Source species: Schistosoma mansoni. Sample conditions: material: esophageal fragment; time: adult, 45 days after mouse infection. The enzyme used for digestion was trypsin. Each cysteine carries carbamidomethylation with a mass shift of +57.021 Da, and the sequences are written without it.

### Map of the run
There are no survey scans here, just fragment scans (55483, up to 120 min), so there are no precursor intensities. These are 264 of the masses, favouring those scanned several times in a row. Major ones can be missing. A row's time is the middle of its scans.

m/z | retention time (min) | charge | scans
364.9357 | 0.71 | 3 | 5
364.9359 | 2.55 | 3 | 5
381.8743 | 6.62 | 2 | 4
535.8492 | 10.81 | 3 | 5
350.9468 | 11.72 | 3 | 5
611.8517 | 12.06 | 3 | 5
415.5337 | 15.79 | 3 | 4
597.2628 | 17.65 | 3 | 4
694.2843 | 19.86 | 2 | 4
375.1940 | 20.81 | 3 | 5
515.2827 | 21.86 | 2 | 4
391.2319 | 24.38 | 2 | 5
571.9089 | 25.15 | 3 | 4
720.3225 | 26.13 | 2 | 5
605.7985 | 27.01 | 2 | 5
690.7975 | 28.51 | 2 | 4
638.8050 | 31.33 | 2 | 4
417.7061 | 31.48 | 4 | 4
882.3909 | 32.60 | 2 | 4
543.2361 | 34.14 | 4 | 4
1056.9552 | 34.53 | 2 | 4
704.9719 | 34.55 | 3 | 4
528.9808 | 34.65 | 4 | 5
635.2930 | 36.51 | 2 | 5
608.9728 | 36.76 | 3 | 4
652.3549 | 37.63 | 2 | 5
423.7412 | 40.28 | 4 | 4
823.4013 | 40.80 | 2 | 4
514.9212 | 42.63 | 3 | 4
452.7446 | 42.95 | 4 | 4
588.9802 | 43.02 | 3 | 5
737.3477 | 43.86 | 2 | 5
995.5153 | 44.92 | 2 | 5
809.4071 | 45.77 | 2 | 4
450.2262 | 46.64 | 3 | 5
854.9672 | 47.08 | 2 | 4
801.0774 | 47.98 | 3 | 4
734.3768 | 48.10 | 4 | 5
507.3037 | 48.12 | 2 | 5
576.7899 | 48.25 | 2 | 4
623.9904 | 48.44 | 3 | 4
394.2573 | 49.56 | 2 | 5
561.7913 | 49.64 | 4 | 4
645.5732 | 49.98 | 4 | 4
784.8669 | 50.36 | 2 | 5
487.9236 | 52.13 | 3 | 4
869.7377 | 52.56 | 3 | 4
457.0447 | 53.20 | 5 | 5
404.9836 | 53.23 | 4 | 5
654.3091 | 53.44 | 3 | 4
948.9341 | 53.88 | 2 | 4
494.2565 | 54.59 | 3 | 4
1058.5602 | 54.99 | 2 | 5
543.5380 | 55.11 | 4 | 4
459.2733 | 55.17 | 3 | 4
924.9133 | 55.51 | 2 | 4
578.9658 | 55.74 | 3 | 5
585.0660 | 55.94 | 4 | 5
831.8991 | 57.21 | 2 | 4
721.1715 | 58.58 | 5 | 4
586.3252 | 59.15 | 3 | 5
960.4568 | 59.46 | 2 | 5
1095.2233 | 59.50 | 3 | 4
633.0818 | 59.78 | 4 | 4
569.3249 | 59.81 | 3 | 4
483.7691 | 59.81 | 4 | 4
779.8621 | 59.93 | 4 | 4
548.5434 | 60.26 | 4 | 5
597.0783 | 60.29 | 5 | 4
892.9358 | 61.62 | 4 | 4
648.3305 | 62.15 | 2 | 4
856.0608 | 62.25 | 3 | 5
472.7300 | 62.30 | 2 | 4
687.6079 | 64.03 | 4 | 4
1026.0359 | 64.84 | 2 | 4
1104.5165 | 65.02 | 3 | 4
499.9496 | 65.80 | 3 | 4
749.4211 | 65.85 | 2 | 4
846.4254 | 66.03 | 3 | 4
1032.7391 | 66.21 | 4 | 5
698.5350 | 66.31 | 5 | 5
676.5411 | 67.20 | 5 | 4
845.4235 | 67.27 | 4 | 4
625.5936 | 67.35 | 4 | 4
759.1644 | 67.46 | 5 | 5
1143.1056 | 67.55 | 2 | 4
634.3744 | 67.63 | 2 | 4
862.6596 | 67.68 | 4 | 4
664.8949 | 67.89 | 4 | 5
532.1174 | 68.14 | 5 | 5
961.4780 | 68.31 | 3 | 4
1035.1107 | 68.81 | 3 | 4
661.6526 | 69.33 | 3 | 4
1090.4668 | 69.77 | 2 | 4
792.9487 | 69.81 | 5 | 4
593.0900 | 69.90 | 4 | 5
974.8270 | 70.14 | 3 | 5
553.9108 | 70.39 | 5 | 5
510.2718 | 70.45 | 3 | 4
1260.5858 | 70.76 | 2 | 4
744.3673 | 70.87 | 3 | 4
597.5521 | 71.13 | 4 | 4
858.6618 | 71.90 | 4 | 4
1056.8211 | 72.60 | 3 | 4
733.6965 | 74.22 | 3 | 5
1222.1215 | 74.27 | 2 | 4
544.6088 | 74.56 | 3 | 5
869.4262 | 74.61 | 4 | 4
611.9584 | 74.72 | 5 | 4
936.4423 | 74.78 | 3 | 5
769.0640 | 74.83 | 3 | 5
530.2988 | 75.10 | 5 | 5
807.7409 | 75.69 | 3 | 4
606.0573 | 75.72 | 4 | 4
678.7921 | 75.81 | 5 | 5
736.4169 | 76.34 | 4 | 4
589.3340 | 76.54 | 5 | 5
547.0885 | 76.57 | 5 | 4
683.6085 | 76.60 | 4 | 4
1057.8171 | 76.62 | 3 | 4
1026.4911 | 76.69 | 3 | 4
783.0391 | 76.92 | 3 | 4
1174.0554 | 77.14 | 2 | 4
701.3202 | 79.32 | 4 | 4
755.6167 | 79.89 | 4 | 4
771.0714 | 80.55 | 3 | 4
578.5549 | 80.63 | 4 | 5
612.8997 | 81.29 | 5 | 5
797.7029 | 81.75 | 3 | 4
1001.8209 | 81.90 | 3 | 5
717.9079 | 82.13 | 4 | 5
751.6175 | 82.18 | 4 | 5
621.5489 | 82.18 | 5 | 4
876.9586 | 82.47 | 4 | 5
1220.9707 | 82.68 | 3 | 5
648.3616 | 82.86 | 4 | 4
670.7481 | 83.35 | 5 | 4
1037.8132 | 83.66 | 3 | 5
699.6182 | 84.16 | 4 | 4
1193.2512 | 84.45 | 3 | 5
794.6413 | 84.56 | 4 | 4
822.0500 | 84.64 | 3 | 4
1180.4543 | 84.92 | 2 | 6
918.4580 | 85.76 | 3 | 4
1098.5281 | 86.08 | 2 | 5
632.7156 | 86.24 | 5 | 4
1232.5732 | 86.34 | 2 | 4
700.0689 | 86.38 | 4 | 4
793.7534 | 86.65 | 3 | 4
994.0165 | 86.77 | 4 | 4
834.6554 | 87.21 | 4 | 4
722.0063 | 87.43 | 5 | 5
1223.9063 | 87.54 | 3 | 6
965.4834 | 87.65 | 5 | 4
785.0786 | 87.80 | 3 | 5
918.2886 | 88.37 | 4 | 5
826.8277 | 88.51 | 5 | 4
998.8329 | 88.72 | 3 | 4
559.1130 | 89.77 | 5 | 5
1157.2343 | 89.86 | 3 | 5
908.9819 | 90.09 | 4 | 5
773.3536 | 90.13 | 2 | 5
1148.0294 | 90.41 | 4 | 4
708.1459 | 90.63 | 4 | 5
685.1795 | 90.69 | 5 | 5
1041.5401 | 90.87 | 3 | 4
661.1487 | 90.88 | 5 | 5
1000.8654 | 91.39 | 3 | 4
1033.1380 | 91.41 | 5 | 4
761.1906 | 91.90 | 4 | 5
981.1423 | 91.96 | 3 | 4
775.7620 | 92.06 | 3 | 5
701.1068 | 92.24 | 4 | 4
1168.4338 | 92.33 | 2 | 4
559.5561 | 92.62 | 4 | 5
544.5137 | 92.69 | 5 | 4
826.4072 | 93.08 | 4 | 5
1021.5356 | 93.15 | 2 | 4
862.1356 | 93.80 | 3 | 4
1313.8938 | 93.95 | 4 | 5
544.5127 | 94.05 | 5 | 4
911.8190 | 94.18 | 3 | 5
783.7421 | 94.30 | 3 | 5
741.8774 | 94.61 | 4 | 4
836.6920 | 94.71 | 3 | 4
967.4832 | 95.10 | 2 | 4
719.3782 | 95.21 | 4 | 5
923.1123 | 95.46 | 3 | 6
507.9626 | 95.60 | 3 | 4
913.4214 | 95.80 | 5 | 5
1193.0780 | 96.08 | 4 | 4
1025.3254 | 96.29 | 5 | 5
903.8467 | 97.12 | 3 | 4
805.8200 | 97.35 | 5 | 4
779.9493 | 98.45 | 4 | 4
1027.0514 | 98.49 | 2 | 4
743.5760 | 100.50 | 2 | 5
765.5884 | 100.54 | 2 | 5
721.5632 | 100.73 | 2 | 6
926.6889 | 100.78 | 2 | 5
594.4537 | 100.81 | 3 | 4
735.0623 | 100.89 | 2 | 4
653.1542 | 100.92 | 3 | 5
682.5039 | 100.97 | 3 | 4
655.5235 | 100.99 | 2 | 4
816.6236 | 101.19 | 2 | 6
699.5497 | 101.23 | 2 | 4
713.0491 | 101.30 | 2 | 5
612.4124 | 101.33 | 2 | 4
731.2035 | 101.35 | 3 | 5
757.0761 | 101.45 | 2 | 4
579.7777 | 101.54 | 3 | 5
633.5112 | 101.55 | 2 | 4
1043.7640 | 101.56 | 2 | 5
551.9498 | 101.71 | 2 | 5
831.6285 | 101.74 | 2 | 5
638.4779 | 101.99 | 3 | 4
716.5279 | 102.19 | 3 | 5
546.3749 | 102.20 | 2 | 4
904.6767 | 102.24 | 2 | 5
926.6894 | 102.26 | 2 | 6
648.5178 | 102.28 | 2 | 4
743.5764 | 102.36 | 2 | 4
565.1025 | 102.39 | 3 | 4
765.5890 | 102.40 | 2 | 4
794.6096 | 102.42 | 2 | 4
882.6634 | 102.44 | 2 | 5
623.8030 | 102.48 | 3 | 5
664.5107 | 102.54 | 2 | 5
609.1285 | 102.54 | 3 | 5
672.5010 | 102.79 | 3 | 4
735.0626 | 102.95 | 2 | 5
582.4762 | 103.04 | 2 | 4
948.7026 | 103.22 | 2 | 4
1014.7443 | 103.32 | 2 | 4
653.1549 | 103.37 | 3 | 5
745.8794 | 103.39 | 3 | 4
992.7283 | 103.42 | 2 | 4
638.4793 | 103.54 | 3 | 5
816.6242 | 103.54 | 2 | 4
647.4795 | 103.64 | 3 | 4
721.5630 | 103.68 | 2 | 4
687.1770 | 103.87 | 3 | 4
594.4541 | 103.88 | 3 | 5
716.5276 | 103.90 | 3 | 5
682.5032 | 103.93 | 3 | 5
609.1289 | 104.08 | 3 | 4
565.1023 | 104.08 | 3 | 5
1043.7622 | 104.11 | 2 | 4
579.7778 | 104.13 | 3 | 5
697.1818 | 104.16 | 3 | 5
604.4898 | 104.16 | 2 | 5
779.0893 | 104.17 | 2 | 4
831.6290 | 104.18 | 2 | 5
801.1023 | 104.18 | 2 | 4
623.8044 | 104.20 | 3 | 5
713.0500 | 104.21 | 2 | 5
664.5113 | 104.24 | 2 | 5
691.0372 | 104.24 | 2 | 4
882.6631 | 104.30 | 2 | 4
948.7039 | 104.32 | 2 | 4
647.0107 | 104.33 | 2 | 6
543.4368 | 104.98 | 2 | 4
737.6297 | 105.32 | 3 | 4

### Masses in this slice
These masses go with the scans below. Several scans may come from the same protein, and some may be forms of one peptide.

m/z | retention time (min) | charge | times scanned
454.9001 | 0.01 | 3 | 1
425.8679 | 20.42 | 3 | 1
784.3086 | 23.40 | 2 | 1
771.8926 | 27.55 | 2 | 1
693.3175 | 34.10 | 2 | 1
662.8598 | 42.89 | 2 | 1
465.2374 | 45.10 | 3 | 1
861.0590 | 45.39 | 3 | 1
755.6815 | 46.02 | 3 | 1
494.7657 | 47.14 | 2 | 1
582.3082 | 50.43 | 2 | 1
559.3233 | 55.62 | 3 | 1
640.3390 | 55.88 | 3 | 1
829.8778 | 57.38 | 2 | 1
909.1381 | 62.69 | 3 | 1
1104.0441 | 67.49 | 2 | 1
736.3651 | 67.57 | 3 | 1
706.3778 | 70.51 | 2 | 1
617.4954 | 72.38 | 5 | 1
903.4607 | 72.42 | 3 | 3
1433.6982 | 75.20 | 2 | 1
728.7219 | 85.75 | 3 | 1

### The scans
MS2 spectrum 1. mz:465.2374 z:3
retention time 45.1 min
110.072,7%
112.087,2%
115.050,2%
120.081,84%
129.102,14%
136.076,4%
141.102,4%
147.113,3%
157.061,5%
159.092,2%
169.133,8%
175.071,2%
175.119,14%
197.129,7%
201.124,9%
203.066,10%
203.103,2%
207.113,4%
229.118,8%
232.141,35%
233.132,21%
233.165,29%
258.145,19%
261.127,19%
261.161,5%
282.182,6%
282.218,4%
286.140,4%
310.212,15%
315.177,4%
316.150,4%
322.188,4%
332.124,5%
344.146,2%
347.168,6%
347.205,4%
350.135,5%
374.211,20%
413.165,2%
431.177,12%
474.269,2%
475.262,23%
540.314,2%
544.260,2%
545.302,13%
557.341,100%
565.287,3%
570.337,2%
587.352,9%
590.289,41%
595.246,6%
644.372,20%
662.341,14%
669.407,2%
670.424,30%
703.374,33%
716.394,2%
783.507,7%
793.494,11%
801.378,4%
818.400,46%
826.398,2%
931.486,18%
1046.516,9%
Ions assigned: 112.087: R-NH3 immonium, 120.081: F immonium, 175.071: int. SD-CO, 175.119: y1, 201.124: int. DL-CO, 203.066: int. SD, 229.118: int. DL, 232.141: y2, 233.165: a2, 261.161: b2, 316.150: int. SDL, 332.124: int. FSD-H2O, 344.146: int. DLD, 347.168: y3, 350.135: int. FSD, 431.177: int. SDLD, 475.262: y4, 590.289: y5, 703.374: y6, 801.378: y7-NH3, 818.400: y7, 931.486: y8, 1046.516: y9
Possible sequences:
#1 LFSDLDIDKDGR, probability 99%
Likely co-fragmented peptide: M[Oxidation]LLPLATR/2 at m/z 465.78, with 261.127: b2, 347.205: y3, 374.211: b3, 557.341: y5, 670.424: y6, 783.507: y7

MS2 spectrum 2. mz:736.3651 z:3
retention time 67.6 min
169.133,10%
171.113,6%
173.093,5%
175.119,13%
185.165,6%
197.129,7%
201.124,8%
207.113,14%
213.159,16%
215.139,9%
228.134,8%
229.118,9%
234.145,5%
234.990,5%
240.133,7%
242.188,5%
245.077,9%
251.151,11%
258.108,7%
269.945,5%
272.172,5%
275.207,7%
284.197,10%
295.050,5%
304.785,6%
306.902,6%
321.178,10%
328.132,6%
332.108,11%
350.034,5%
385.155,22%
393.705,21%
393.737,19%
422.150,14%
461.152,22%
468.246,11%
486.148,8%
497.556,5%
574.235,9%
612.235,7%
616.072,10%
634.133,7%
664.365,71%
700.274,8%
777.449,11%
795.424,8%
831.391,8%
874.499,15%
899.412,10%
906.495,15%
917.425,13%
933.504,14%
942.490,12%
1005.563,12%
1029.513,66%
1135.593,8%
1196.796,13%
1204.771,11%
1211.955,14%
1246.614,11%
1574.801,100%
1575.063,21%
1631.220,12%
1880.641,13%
Ions assigned: 234.145: y2, 321.178: y3, 468.246: y4, 486.148: b5-H2O, 664.365: y6, 700.274: b7-H2O, 777.449: y7, 906.495: y8, 1005.563: y9
Possible sequences:
#1 SGDEDLTAGVQEVEIPVFSSK, probability 90%

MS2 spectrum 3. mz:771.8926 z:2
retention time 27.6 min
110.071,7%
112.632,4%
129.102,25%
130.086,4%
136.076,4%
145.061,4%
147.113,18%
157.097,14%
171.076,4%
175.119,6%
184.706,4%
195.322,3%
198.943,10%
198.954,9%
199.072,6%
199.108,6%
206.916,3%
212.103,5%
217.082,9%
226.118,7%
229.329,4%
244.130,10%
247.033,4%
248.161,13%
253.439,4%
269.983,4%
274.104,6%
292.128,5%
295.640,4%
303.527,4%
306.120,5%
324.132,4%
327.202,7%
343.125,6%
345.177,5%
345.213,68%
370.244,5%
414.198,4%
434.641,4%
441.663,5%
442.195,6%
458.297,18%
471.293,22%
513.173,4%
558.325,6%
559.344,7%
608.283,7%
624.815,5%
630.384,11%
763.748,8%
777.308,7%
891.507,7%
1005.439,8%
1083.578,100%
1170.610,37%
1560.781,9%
Ions assigned: 129.102: a2, 130.086: y1-NH3, 145.061: int. GS, 147.113: y1, 157.097: b2, 199.072: int. SE-H2O, 199.108: int. PT, 212.103: int. PN, 217.082: int. SE, 226.118: b3-H2O, 244.130: b3, 248.161: y2, 274.104: int. GSE, 327.202: y3-H2O, 345.213: y3, 442.195: b5-H2O, 458.297: y4, 559.344: y5, 630.384: y6, 1083.578: y10, 1170.610: y11
Possible sequences:
#1 VGSESPNNQATLPTK, probability 99%

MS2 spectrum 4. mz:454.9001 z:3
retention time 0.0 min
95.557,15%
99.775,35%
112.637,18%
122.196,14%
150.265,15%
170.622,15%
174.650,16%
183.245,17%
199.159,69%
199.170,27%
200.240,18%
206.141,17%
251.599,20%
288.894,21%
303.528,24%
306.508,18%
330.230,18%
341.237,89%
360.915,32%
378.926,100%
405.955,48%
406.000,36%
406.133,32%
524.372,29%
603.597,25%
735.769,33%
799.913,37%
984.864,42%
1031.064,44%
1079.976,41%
Ions assigned: nothing assigned
Possible sequences: no reliable match

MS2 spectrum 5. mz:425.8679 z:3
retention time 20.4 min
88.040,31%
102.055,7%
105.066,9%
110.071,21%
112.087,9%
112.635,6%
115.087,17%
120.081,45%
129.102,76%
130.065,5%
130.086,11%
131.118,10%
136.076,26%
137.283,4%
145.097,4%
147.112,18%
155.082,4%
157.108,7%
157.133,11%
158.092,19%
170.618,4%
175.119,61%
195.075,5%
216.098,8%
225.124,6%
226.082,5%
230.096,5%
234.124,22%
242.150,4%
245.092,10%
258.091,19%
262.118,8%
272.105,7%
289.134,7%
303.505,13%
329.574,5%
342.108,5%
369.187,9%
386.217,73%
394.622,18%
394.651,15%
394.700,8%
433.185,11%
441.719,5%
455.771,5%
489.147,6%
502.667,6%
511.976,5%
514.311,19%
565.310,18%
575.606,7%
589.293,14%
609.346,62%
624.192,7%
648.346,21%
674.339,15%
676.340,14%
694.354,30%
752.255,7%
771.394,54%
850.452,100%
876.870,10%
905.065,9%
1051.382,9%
Ions assigned: 102.055: E immonium, 112.087: R-NH3 immonium, 120.081: F immonium, 157.108: y1-H2O, 158.092: y1-NH3, 175.119: y1, 234.124: a2, 245.092: b2-NH3, 262.118: b2, 369.187: y3-NH3, 386.217: y3, 441.719: y7-H2O++, 514.311: y4, 674.339: y5, 771.394: y6
Possible sequences:
#1 NFNEPCKPNR, probability 99%

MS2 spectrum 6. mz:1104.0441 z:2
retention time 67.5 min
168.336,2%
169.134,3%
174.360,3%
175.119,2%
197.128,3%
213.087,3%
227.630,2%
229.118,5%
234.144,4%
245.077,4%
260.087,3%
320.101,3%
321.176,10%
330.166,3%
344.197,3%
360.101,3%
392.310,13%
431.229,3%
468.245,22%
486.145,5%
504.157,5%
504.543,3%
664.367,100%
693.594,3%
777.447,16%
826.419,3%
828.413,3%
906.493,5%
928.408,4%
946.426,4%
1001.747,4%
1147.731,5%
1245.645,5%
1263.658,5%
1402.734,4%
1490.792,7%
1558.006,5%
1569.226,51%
Same neutral mass as scan 2, in a different charge state and at about the same time. Recurring here: scan 2's y2, y3, y4, y6, y7 and y8.
Ions assigned: 169.134: int. PV-CO, 197.128: int. PV, 229.118: int. DL, 234.144: y2, 245.077: int. DE, 260.087: b3, 321.176: y3, 330.166: int. DLT, 344.197: int. PVF, 360.101: int. DED, 431.229: int. PVFS, 468.245: y4, 486.145: b5-H2O, 504.157: b5, 664.367: y6, 777.447: y7, 906.493: y8, 1245.645: y11-NH3
Possible sequences:
#1 SGDEDLTAGVQEVEIPVFSSK, probability 90%

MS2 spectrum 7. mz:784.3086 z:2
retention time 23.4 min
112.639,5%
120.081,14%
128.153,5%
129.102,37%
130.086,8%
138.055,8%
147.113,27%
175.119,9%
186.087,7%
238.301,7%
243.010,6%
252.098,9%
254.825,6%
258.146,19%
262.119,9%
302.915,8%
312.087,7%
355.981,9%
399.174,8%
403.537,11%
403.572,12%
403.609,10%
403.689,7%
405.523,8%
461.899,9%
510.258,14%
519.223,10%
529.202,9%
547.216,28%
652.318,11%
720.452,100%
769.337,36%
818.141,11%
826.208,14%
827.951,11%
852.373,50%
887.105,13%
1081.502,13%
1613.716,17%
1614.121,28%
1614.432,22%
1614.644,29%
Ions assigned: nothing assigned
Possible sequences: not identified

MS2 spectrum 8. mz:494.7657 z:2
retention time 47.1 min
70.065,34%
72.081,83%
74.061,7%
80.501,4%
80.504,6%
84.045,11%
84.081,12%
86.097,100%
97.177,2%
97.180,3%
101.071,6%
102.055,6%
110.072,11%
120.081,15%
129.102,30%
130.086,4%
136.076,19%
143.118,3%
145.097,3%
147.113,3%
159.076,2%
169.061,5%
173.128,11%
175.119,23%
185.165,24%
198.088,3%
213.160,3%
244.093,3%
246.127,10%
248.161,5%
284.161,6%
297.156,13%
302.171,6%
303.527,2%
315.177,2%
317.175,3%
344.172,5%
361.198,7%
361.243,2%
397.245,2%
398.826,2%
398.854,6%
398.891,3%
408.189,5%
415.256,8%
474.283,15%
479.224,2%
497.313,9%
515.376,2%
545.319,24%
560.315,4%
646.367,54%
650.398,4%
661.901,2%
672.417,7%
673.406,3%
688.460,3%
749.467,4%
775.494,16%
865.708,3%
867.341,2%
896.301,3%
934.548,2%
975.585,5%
Ions assigned: 72.081: V immonium, 74.061: T immonium, 84.045: E-H2O immonium, 86.097: L/I immonium, 102.055: a1, 159.076: a2, 169.061: b2-H2O, 175.119: y1, 244.093: b3, 315.177: y5-NH3++, 344.172: y2-NH3, 361.198: y2, 474.283: y3, 545.319: y4, 646.367: y5
Possible sequences:
#1 EGGVTALWR, probability 99%

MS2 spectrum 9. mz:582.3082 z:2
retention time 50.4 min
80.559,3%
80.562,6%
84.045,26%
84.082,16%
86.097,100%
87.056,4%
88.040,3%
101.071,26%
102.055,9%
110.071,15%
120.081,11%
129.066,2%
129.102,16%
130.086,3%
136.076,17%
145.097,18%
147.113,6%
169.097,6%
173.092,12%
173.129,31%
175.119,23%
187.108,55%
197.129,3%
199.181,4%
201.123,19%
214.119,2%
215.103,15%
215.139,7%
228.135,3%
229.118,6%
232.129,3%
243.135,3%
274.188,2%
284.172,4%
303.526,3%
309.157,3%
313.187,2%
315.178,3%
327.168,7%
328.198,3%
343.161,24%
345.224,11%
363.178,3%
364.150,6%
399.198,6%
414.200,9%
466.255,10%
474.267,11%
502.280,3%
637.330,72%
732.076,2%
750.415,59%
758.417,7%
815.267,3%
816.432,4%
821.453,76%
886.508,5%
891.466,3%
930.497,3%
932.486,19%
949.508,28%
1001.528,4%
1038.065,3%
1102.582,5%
Ions assigned: 84.045: E-H2O immonium, 86.097: L/I immonium, 88.040: a1, 101.071: Q immonium, 102.055: E immonium, 136.076: Y immonium, 175.119: y1, 187.108: a2, 215.103: b2, 228.135: int. VQ, 274.188: y2, 313.187: int. QAI, 328.198: y3-NH3, 343.161: b3, 345.224: y3, 364.150: int. YEA, 414.200: b4, 466.255: y8-H2O++, 474.267: y4, 637.330: y5, 750.415: y6, 821.453: y7, 932.486: y8-NH3, 949.508: y8
Possible sequences:
#1 DVQAIYEAVR, probability 99%

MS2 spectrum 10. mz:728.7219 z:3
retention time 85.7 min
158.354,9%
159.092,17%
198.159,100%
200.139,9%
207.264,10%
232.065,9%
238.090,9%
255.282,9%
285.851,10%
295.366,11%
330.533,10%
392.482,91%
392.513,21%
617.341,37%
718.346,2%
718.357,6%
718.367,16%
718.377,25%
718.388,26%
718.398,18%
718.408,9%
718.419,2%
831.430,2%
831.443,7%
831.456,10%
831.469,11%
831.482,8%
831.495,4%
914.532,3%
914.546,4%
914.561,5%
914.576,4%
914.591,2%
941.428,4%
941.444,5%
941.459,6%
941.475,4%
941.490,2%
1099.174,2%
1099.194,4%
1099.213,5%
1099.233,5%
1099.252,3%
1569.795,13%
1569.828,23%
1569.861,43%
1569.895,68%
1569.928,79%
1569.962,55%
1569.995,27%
Ions assigned: 617.341: y6, 718.388: y7, 831.469: y8, 941.459: b9
Possible sequences:
#1 TNDPITADLIEGLITGSNLAR, probability 60%
#2 another sequence or form, probability 40%

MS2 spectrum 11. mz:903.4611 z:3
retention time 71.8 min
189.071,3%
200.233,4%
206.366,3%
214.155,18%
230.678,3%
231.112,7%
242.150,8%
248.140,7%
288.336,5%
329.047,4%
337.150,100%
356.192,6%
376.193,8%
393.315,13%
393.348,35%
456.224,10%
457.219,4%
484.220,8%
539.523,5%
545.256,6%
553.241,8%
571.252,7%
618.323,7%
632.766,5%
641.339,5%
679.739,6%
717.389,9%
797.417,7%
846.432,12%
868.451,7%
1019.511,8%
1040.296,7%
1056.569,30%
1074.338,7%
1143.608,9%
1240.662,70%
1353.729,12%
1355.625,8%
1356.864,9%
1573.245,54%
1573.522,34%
Ions assigned: 337.150: b3, 376.193: y3, 456.224: a4, 457.219: int. NADR, 484.220: b4, 553.241: b5-H2O, 571.252: b5, 618.323: y5, 717.389: y6, 846.432: y7, 1056.569: y9, 1143.608: y10, 1240.662: y11, 1353.729: y12, 1355.625: b12
Possible sequences:
#1 [Gln->pyro-Glu]-QPQFSQSINADRLPSPIEVIESNR, probability 90%

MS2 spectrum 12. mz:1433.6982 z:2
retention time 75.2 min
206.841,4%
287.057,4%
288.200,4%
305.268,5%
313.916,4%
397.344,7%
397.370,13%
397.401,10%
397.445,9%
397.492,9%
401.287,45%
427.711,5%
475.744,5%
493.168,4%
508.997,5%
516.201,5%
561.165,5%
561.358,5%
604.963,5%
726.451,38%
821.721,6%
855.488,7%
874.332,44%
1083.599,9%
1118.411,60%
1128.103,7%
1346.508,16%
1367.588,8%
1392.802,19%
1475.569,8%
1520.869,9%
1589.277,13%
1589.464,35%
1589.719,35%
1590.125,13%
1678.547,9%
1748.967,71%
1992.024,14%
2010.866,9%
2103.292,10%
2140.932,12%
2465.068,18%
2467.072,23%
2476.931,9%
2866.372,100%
Ions assigned: 288.200: y2, 401.287: y3, 726.451: y6, 855.488: y7, 874.332: b7, 1083.599: y9, 1118.411: b9, 1346.508: b11, 1392.802: y12, 1520.869: y13, 1748.967: y15, 2140.932: b18, 2866.372: p
Possible sequences:
#1 [Acetyl]-MEGNREDEDVEQPVLVEEPLDLIR, probability 90%

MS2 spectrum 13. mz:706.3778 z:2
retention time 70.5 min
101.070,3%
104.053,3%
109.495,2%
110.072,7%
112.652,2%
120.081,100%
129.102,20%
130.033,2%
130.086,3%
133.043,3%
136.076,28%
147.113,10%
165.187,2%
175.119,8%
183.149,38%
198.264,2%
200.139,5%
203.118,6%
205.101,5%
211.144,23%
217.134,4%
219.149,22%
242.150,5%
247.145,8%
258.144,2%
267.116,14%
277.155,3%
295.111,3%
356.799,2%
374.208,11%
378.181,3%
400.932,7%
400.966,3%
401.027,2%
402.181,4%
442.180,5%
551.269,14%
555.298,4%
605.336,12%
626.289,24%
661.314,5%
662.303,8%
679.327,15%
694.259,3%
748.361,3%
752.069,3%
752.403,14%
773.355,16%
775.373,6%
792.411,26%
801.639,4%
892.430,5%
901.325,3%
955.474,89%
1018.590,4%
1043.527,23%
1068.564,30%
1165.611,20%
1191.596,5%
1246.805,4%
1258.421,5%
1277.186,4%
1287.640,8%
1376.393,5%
Ions assigned: 101.070: Q immonium, 104.053: M immonium, 120.081: F immonium, 129.102: y1-H2O, 130.086: y1-NH3, 133.043: C(cam) immonium, 136.076: Y immonium, 147.113: y1, 183.149: int. PL-CO, 211.144: int. PL, 219.149: a2, 242.150: int. IQ, 247.145: b2, 277.155: int. LY, 374.208: y3-NH3, 402.181: int. IQC, 551.269: y4, 662.303: y5-NH3, 679.327: y5, 792.411: y6, 955.474: y7, 1068.564: y8, 1165.611: y9
Possible sequences:
#1 VFPLYIQCLMK, probability 99%
Likely co-fragmented peptide: M[Oxidation]FFGTDDPFSGFFTSGGKR/3 at m/z 706.32, with 175.119: y1, 295.111: b2, 442.180: b3, 605.336: y6, 752.403: y7, 1043.527: y10, 1287.640: y12

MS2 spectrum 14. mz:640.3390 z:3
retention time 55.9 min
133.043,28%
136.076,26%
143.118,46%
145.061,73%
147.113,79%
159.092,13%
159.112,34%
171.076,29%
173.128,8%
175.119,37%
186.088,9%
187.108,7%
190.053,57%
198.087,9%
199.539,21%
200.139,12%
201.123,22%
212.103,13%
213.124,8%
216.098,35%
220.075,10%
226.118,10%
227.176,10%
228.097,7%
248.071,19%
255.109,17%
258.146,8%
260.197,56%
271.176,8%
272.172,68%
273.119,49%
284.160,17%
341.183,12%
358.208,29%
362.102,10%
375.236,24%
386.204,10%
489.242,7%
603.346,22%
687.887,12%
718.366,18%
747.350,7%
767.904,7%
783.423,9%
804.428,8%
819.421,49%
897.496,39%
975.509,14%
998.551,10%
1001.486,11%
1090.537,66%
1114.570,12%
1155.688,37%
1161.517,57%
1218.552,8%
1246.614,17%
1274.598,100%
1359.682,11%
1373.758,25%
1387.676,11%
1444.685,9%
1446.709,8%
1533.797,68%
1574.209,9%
Ions assigned: 133.043: C(cam) immonium, 145.061: b2, 147.113: y1, 186.088: int. GAG, 198.087: b3-H2O, 216.098: b3, 255.109: b4-H2O, 260.197: y2, 273.119: b4, 358.208: a5, 386.204: b5, 1155.688: y10, 1373.758: y12, 1533.797: y13
Possible sequences:
#1 SGAGICSMGVMRPELIIK, probability 90%

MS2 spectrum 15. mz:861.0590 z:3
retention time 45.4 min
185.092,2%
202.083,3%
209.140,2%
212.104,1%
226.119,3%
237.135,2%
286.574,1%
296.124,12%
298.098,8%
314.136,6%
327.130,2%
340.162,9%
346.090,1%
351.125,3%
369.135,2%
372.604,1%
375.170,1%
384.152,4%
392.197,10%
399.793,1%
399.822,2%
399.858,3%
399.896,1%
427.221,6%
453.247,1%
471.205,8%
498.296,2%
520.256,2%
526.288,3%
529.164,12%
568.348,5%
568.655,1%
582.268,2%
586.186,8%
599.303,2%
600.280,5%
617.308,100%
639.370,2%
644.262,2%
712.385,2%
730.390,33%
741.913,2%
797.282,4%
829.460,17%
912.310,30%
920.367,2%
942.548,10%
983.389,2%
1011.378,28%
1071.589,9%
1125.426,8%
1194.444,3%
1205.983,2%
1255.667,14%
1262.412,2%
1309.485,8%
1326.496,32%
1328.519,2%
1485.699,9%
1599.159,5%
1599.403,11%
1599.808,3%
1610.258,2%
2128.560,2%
Ions assigned: 185.092: int. PS, 202.083: int. NS, 212.104: int. PN, 226.119: int. PQ, 296.124: int. PSE-H2O, 298.098: b2, 314.136: int. PSE, 327.130: int. PND, 340.162: int. PQN, 351.125: b3-H2O, 369.135: b3, 375.170: y3-NH3, 384.152: int. GPND, 392.197: y3, 427.221: int. PSEL, 453.247: int. LPQN, 471.205: int. PQNM, 520.256: y4, 526.288: int. PSELV, 529.164: b4, 586.186: b5, 600.280: y5-NH3, 617.308: y5, 639.370: int. PSELVL, 730.390: y6, 797.282: b7, 829.460: y7, 912.310: b8, 942.548: y8, 983.389: a9, 1011.378: b9, 1071.589: y9, 1125.426: b10, 1194.444: b11-H2O, 1255.667: y11, 1326.496: b12
Possible sequences:
#1 HCACGPNDVNSNPSELVLPQNMK, probability 99%

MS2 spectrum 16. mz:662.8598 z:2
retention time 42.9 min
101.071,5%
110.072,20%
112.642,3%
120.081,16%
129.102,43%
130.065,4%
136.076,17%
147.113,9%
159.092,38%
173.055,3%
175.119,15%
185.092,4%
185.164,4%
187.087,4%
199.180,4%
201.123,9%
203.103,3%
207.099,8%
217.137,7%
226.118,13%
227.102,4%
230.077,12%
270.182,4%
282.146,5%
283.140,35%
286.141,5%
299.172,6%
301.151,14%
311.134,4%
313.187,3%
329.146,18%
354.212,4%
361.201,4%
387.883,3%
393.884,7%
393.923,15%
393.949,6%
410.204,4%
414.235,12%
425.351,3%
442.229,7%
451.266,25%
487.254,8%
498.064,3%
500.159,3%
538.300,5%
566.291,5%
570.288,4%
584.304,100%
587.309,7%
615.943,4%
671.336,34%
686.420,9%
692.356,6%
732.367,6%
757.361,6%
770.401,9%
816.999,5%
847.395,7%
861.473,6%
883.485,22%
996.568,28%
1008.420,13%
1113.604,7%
Ions assigned: 101.071: Q immonium, 173.055: b2, 230.077: b3, 270.182: int. GVI, 282.146: int. SPP, 301.151: a4, 311.134: b4-H2O, 329.146: b4, 354.212: int. PQK, 410.204: int. SPPQ, 414.235: a5, 442.229: b5, 451.266: int. PPQK, 487.254: y4, 566.291: y5-H2O, 584.304: y5, 671.336: y6, 770.401: y7, 883.485: y8, 996.568: y9
Possible sequences:
#1 GDGVILVSPPQKD, probability 99%

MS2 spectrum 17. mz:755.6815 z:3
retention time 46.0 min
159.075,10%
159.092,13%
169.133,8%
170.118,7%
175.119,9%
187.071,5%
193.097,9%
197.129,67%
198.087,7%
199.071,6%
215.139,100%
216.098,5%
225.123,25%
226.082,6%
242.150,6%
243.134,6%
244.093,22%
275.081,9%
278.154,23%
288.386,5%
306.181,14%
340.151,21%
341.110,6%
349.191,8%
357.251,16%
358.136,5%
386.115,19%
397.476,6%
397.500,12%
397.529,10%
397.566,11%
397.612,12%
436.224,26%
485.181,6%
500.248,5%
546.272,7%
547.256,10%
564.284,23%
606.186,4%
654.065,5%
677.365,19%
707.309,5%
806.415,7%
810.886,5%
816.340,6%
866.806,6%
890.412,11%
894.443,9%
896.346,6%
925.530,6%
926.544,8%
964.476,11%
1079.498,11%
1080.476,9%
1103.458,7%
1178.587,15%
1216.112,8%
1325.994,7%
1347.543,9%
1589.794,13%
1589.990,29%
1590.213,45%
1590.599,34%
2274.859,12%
Ions assigned: 215.139: a2, 225.123: b2-H2O, 243.134: b2, 278.154: y2, 340.151: b3-H2O, 349.191: y3, 358.136: int. DQN, 436.224: y4, 500.248: int. DDRI, 546.272: y5-H2O, 547.256: y5-NH3, 564.284: y5, 677.365: y6, 806.415: y7, 890.412: y16++, 964.476: y9, 1079.498: y10
Possible sequences:
#1 EIDQNSDDRIDASEIQSAMK, probability 99%

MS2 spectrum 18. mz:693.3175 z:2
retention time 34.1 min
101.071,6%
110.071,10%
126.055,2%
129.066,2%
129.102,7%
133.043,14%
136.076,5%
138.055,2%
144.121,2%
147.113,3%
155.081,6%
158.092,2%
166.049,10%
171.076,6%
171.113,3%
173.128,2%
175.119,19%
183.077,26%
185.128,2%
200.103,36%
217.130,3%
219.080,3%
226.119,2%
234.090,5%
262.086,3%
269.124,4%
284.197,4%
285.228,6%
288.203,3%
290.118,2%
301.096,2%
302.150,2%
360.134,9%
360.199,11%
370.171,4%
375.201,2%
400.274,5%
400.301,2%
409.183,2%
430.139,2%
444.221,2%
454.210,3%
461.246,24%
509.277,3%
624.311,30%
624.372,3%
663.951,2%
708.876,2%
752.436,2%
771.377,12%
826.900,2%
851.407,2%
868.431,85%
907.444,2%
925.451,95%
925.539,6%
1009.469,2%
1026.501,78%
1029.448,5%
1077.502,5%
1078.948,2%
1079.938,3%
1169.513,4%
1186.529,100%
Ions assigned: 101.071: Q immonium, 133.043: C(cam) immonium, 136.076: Y immonium, 155.081: int. GP, 158.092: y1-NH3, 175.119: y1, 183.077: b2-NH3, 200.103: b2, 234.090: int. CT-CO, 262.086: int. CT, 302.150: int. GPF, 360.134: b3, 360.199: y3, 444.221: y4-NH3, 461.246: y4, 624.311: y5, 771.377: y6, 851.407: y7-NH3, 868.431: y7, 907.444: y8-H2O, 925.451: y8, 1009.469: y9-NH3, 1026.501: y9, 1169.513: y10-NH3, 1186.529: y10
Possible sequences:
#1 AQCTGPFYTGQR, probability 99%

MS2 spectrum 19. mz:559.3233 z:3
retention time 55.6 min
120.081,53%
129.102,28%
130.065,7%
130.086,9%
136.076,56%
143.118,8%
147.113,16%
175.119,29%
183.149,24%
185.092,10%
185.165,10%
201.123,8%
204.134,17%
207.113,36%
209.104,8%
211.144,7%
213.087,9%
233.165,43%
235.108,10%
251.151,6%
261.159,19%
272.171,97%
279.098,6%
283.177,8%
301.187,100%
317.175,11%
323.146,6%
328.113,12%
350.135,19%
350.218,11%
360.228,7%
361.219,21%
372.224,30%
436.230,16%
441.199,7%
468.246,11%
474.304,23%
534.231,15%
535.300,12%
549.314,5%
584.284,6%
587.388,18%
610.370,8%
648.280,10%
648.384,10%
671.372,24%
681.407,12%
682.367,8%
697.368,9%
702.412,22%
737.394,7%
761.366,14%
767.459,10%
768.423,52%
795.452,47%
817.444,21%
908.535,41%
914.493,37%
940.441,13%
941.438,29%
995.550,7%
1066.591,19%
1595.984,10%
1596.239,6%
Ions assigned: 120.081: F immonium, 129.102: y1-H2O, 130.086: y1-NH3, 147.113: y1, 204.134: y2, 233.165: a2, 261.159: b2, 283.177: y3-H2O, 301.187: y3, 323.146: int. HAN, 350.218: int. VIH, 360.228: b3, 372.224: y4, 436.230: int. IHAN, 468.246: int. PIGEA, 610.370: b5, 671.372: y7, 681.407: b6, 767.459: a7, 768.423: y8, 795.452: b7, 908.535: b8, 995.550: y10, 1066.591: y11
Possible sequences:
#1 LFVIHANLPIGEAPGK, probability 99%

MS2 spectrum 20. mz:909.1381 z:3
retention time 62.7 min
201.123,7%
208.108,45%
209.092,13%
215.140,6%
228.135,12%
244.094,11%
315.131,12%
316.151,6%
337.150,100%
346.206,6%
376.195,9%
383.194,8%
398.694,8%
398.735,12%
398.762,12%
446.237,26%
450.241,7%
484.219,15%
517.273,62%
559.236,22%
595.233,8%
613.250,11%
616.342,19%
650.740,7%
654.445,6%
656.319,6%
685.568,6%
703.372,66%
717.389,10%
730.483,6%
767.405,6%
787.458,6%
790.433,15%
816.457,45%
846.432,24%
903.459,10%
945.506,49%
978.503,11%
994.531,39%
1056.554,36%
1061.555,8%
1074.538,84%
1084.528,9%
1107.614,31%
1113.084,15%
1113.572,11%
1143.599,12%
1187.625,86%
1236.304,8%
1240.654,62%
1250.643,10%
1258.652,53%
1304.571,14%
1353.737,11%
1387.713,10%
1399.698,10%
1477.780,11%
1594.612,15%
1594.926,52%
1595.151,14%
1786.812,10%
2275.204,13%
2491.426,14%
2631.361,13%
Compared with scan 11, this peptide measures about 17.03 Da heavier. The peaks in common include scan 11's y3, y6, y7, y10, y11 and y12.
Ions assigned: 208.108: b2-H2O, 209.092: b2-NH3, 337.150: b3-NH3, 376.195: y3, 484.219: b4-NH3, 717.389: y6, 846.432: y7, 903.459: p-NH3+++, 1113.084: y20++, 1143.599: y10, 1240.654: y11, 1250.643: y22++, 1353.737: y12
Possible sequences:
#1 QPQFSQSINADRLPSPIEVIESNR, probability 90%
Likely co-fragmented peptide: SDLNEALEELSVANNAK/2 at m/z 908.95, with 316.151: b3, 446.237: y4, 517.273: y5, 559.236: b5, 616.342: y6, 703.372: y7, 816.457: y8, 945.506: y9, 1074.538: y10, 1187.625: y11, 1387.713: y13

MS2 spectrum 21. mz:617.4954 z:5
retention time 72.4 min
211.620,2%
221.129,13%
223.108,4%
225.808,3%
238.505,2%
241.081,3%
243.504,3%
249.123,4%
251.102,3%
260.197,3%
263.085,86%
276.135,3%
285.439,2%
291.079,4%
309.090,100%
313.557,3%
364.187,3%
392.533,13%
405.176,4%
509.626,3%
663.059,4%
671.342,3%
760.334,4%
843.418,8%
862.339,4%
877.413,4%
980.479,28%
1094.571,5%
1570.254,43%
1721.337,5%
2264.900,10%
Ions assigned: 260.197: y2, 843.418: y7, 862.339: b8, 980.479: y8
Possible sequences:
#1 GDTDKDETLTFQEFISYIHDTETHLK, probability 60%
#2 another sequence or form, probability 40%

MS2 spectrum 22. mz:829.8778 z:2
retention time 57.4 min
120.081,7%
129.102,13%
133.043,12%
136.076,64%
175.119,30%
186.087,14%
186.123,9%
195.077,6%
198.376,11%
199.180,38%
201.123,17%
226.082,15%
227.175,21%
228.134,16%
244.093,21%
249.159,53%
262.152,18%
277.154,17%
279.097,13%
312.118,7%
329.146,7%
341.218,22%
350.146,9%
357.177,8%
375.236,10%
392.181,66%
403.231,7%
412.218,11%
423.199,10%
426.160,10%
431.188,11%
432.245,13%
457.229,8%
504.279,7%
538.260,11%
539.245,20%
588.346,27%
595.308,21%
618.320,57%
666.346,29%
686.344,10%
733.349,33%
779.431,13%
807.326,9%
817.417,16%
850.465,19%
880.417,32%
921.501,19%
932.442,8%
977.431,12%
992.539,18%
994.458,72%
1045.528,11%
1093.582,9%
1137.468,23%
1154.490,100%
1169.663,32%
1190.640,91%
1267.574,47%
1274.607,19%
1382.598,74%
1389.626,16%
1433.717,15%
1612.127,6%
Ions assigned: 120.081: F immonium, 133.043: C(cam) immonium, 136.076: Y immonium, 175.119: y1, 201.123: int. IS, 226.082: int. NE-H2O, 244.093: int. NE, 249.159: a2, 262.152: y2, 277.154: b2, 279.097: int. YD, 357.177: int. NEI, 375.236: y3, 392.181: b3, 504.279: y4, 618.320: y5, 733.349: y6, 880.417: y7, 977.431: y8-NH3, 994.458: y8, 1137.468: b9-H2O, 1154.490: y9, 1267.574: y10, 1382.598: y11
Possible sequences:
#1 IYDLCNFDNEISR, probability 99%

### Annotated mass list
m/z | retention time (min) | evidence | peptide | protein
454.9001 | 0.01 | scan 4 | not assigned | -
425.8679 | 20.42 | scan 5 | NFNEPCKPNR | Wiskott-Aldrich syndrome protein family member (A0A5K4F7G3)
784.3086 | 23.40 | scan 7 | not assigned | -
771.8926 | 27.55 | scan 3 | VGSESPNNQATLPTK | Wiskott-Aldrich syndrome protein family member (A0A5K4F7G3)
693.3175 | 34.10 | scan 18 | AQCTGPFYTGQR | Sec24-related C, d (G4VKC5)
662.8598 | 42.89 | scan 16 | GDGVILVSPPQKD | LSM3
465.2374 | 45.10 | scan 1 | LFSDLDIDKDGR | Mitochondrial carrier protein-related (G4VEN7)
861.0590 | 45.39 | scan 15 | HCACGPNDVNSNPSELVLPQNMK | Sec24-related C, d (G4VKC5)
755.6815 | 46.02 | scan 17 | EIDQNSDDRIDASEIQSAMK | Mitochondrial carrier protein-related (G4VEN7)
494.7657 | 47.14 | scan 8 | EGGVTALWR | Mitochondrial carrier protein-related (G4VEN7)
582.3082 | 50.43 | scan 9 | DVQAIYEAVR | Wiskott-Aldrich syndrome protein family member (A0A5K4F7G3)
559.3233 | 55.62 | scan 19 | LFVIHANLPIGEAPGK | Sec24-related C, d (G4VKC5)
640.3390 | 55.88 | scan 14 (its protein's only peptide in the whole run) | SGAGICSMGVMRPELIIK | V-type proton ATPase proteolipid subunit (G4LXI9) (rests on one peptide)
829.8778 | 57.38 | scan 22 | IYDLCNFDNEISR | Sec24-related C, d (G4VKC5)
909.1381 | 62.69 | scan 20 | QPQFSQSINADRLPSPIEVIESNR | Sec24-related C, d (G4VKC5)
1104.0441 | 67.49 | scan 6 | SGDEDLTAGVQEVEIPVFSSK | Wiskott-Aldrich syndrome protein family member (A0A5K4F7G3)
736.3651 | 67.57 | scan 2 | SGDEDLTAGVQEVEIPVFSSK | Wiskott-Aldrich syndrome protein family member (A0A5K4F7G3)
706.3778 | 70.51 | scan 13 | VFPLYIQCLMK | Sec24-related C, d (G4VKC5)
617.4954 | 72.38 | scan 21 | GDTDKDETLTFQEFISYIHDTETHLK (uncertain) | Mitochondrial carrier protein-related (G4VEN7), if the peptide is right
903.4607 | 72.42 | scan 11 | [Gln->pyro-Glu]-QPQFSQSINADRLPSPIEVIESNR | Sec24-related C, d (G4VKC5)
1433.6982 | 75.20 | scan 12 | [Acetyl]-MEGNREDEDVEQPVLVEEPLDLIR | LSM3
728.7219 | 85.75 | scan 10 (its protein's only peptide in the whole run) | TNDPITADLIEGLITGSNLAR (uncertain) | Phosphodiesterase (A0A3Q0KF67), if the peptide is right (rests on one peptide)

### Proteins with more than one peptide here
- Scans 1, 8 and 17: 3 peptides of Mitochondrial carrier protein-related (G4VEN7). These scans cover residues 15-26, 87-106 and 234-242 of its 473 residues. Scan 21 may belong here too.
- Scans 2, 3, 5, 6 and 9: 4 peptides of Wiskott-Aldrich syndrome protein family member (A0A5K4F7G3). These scans cover residues 85-105, 428-437, 491-505 and 560-569 of its 598 residues.
- Scans 11, 13, 15, 18, 19, 20 and 22: 6 peptides of Sec24-related C, d (G4VKC5). These scans cover residues 165-200, 515-530, 761-794 and 904-916 of its 980 residues.
- Scans 12 and 16: 2 peptides of U6 snRNA-associated Sm-like protein LSm3 (LSM3, G4V9Z3). These scans cover residues 1-24 and 91-103 of its 103 residues.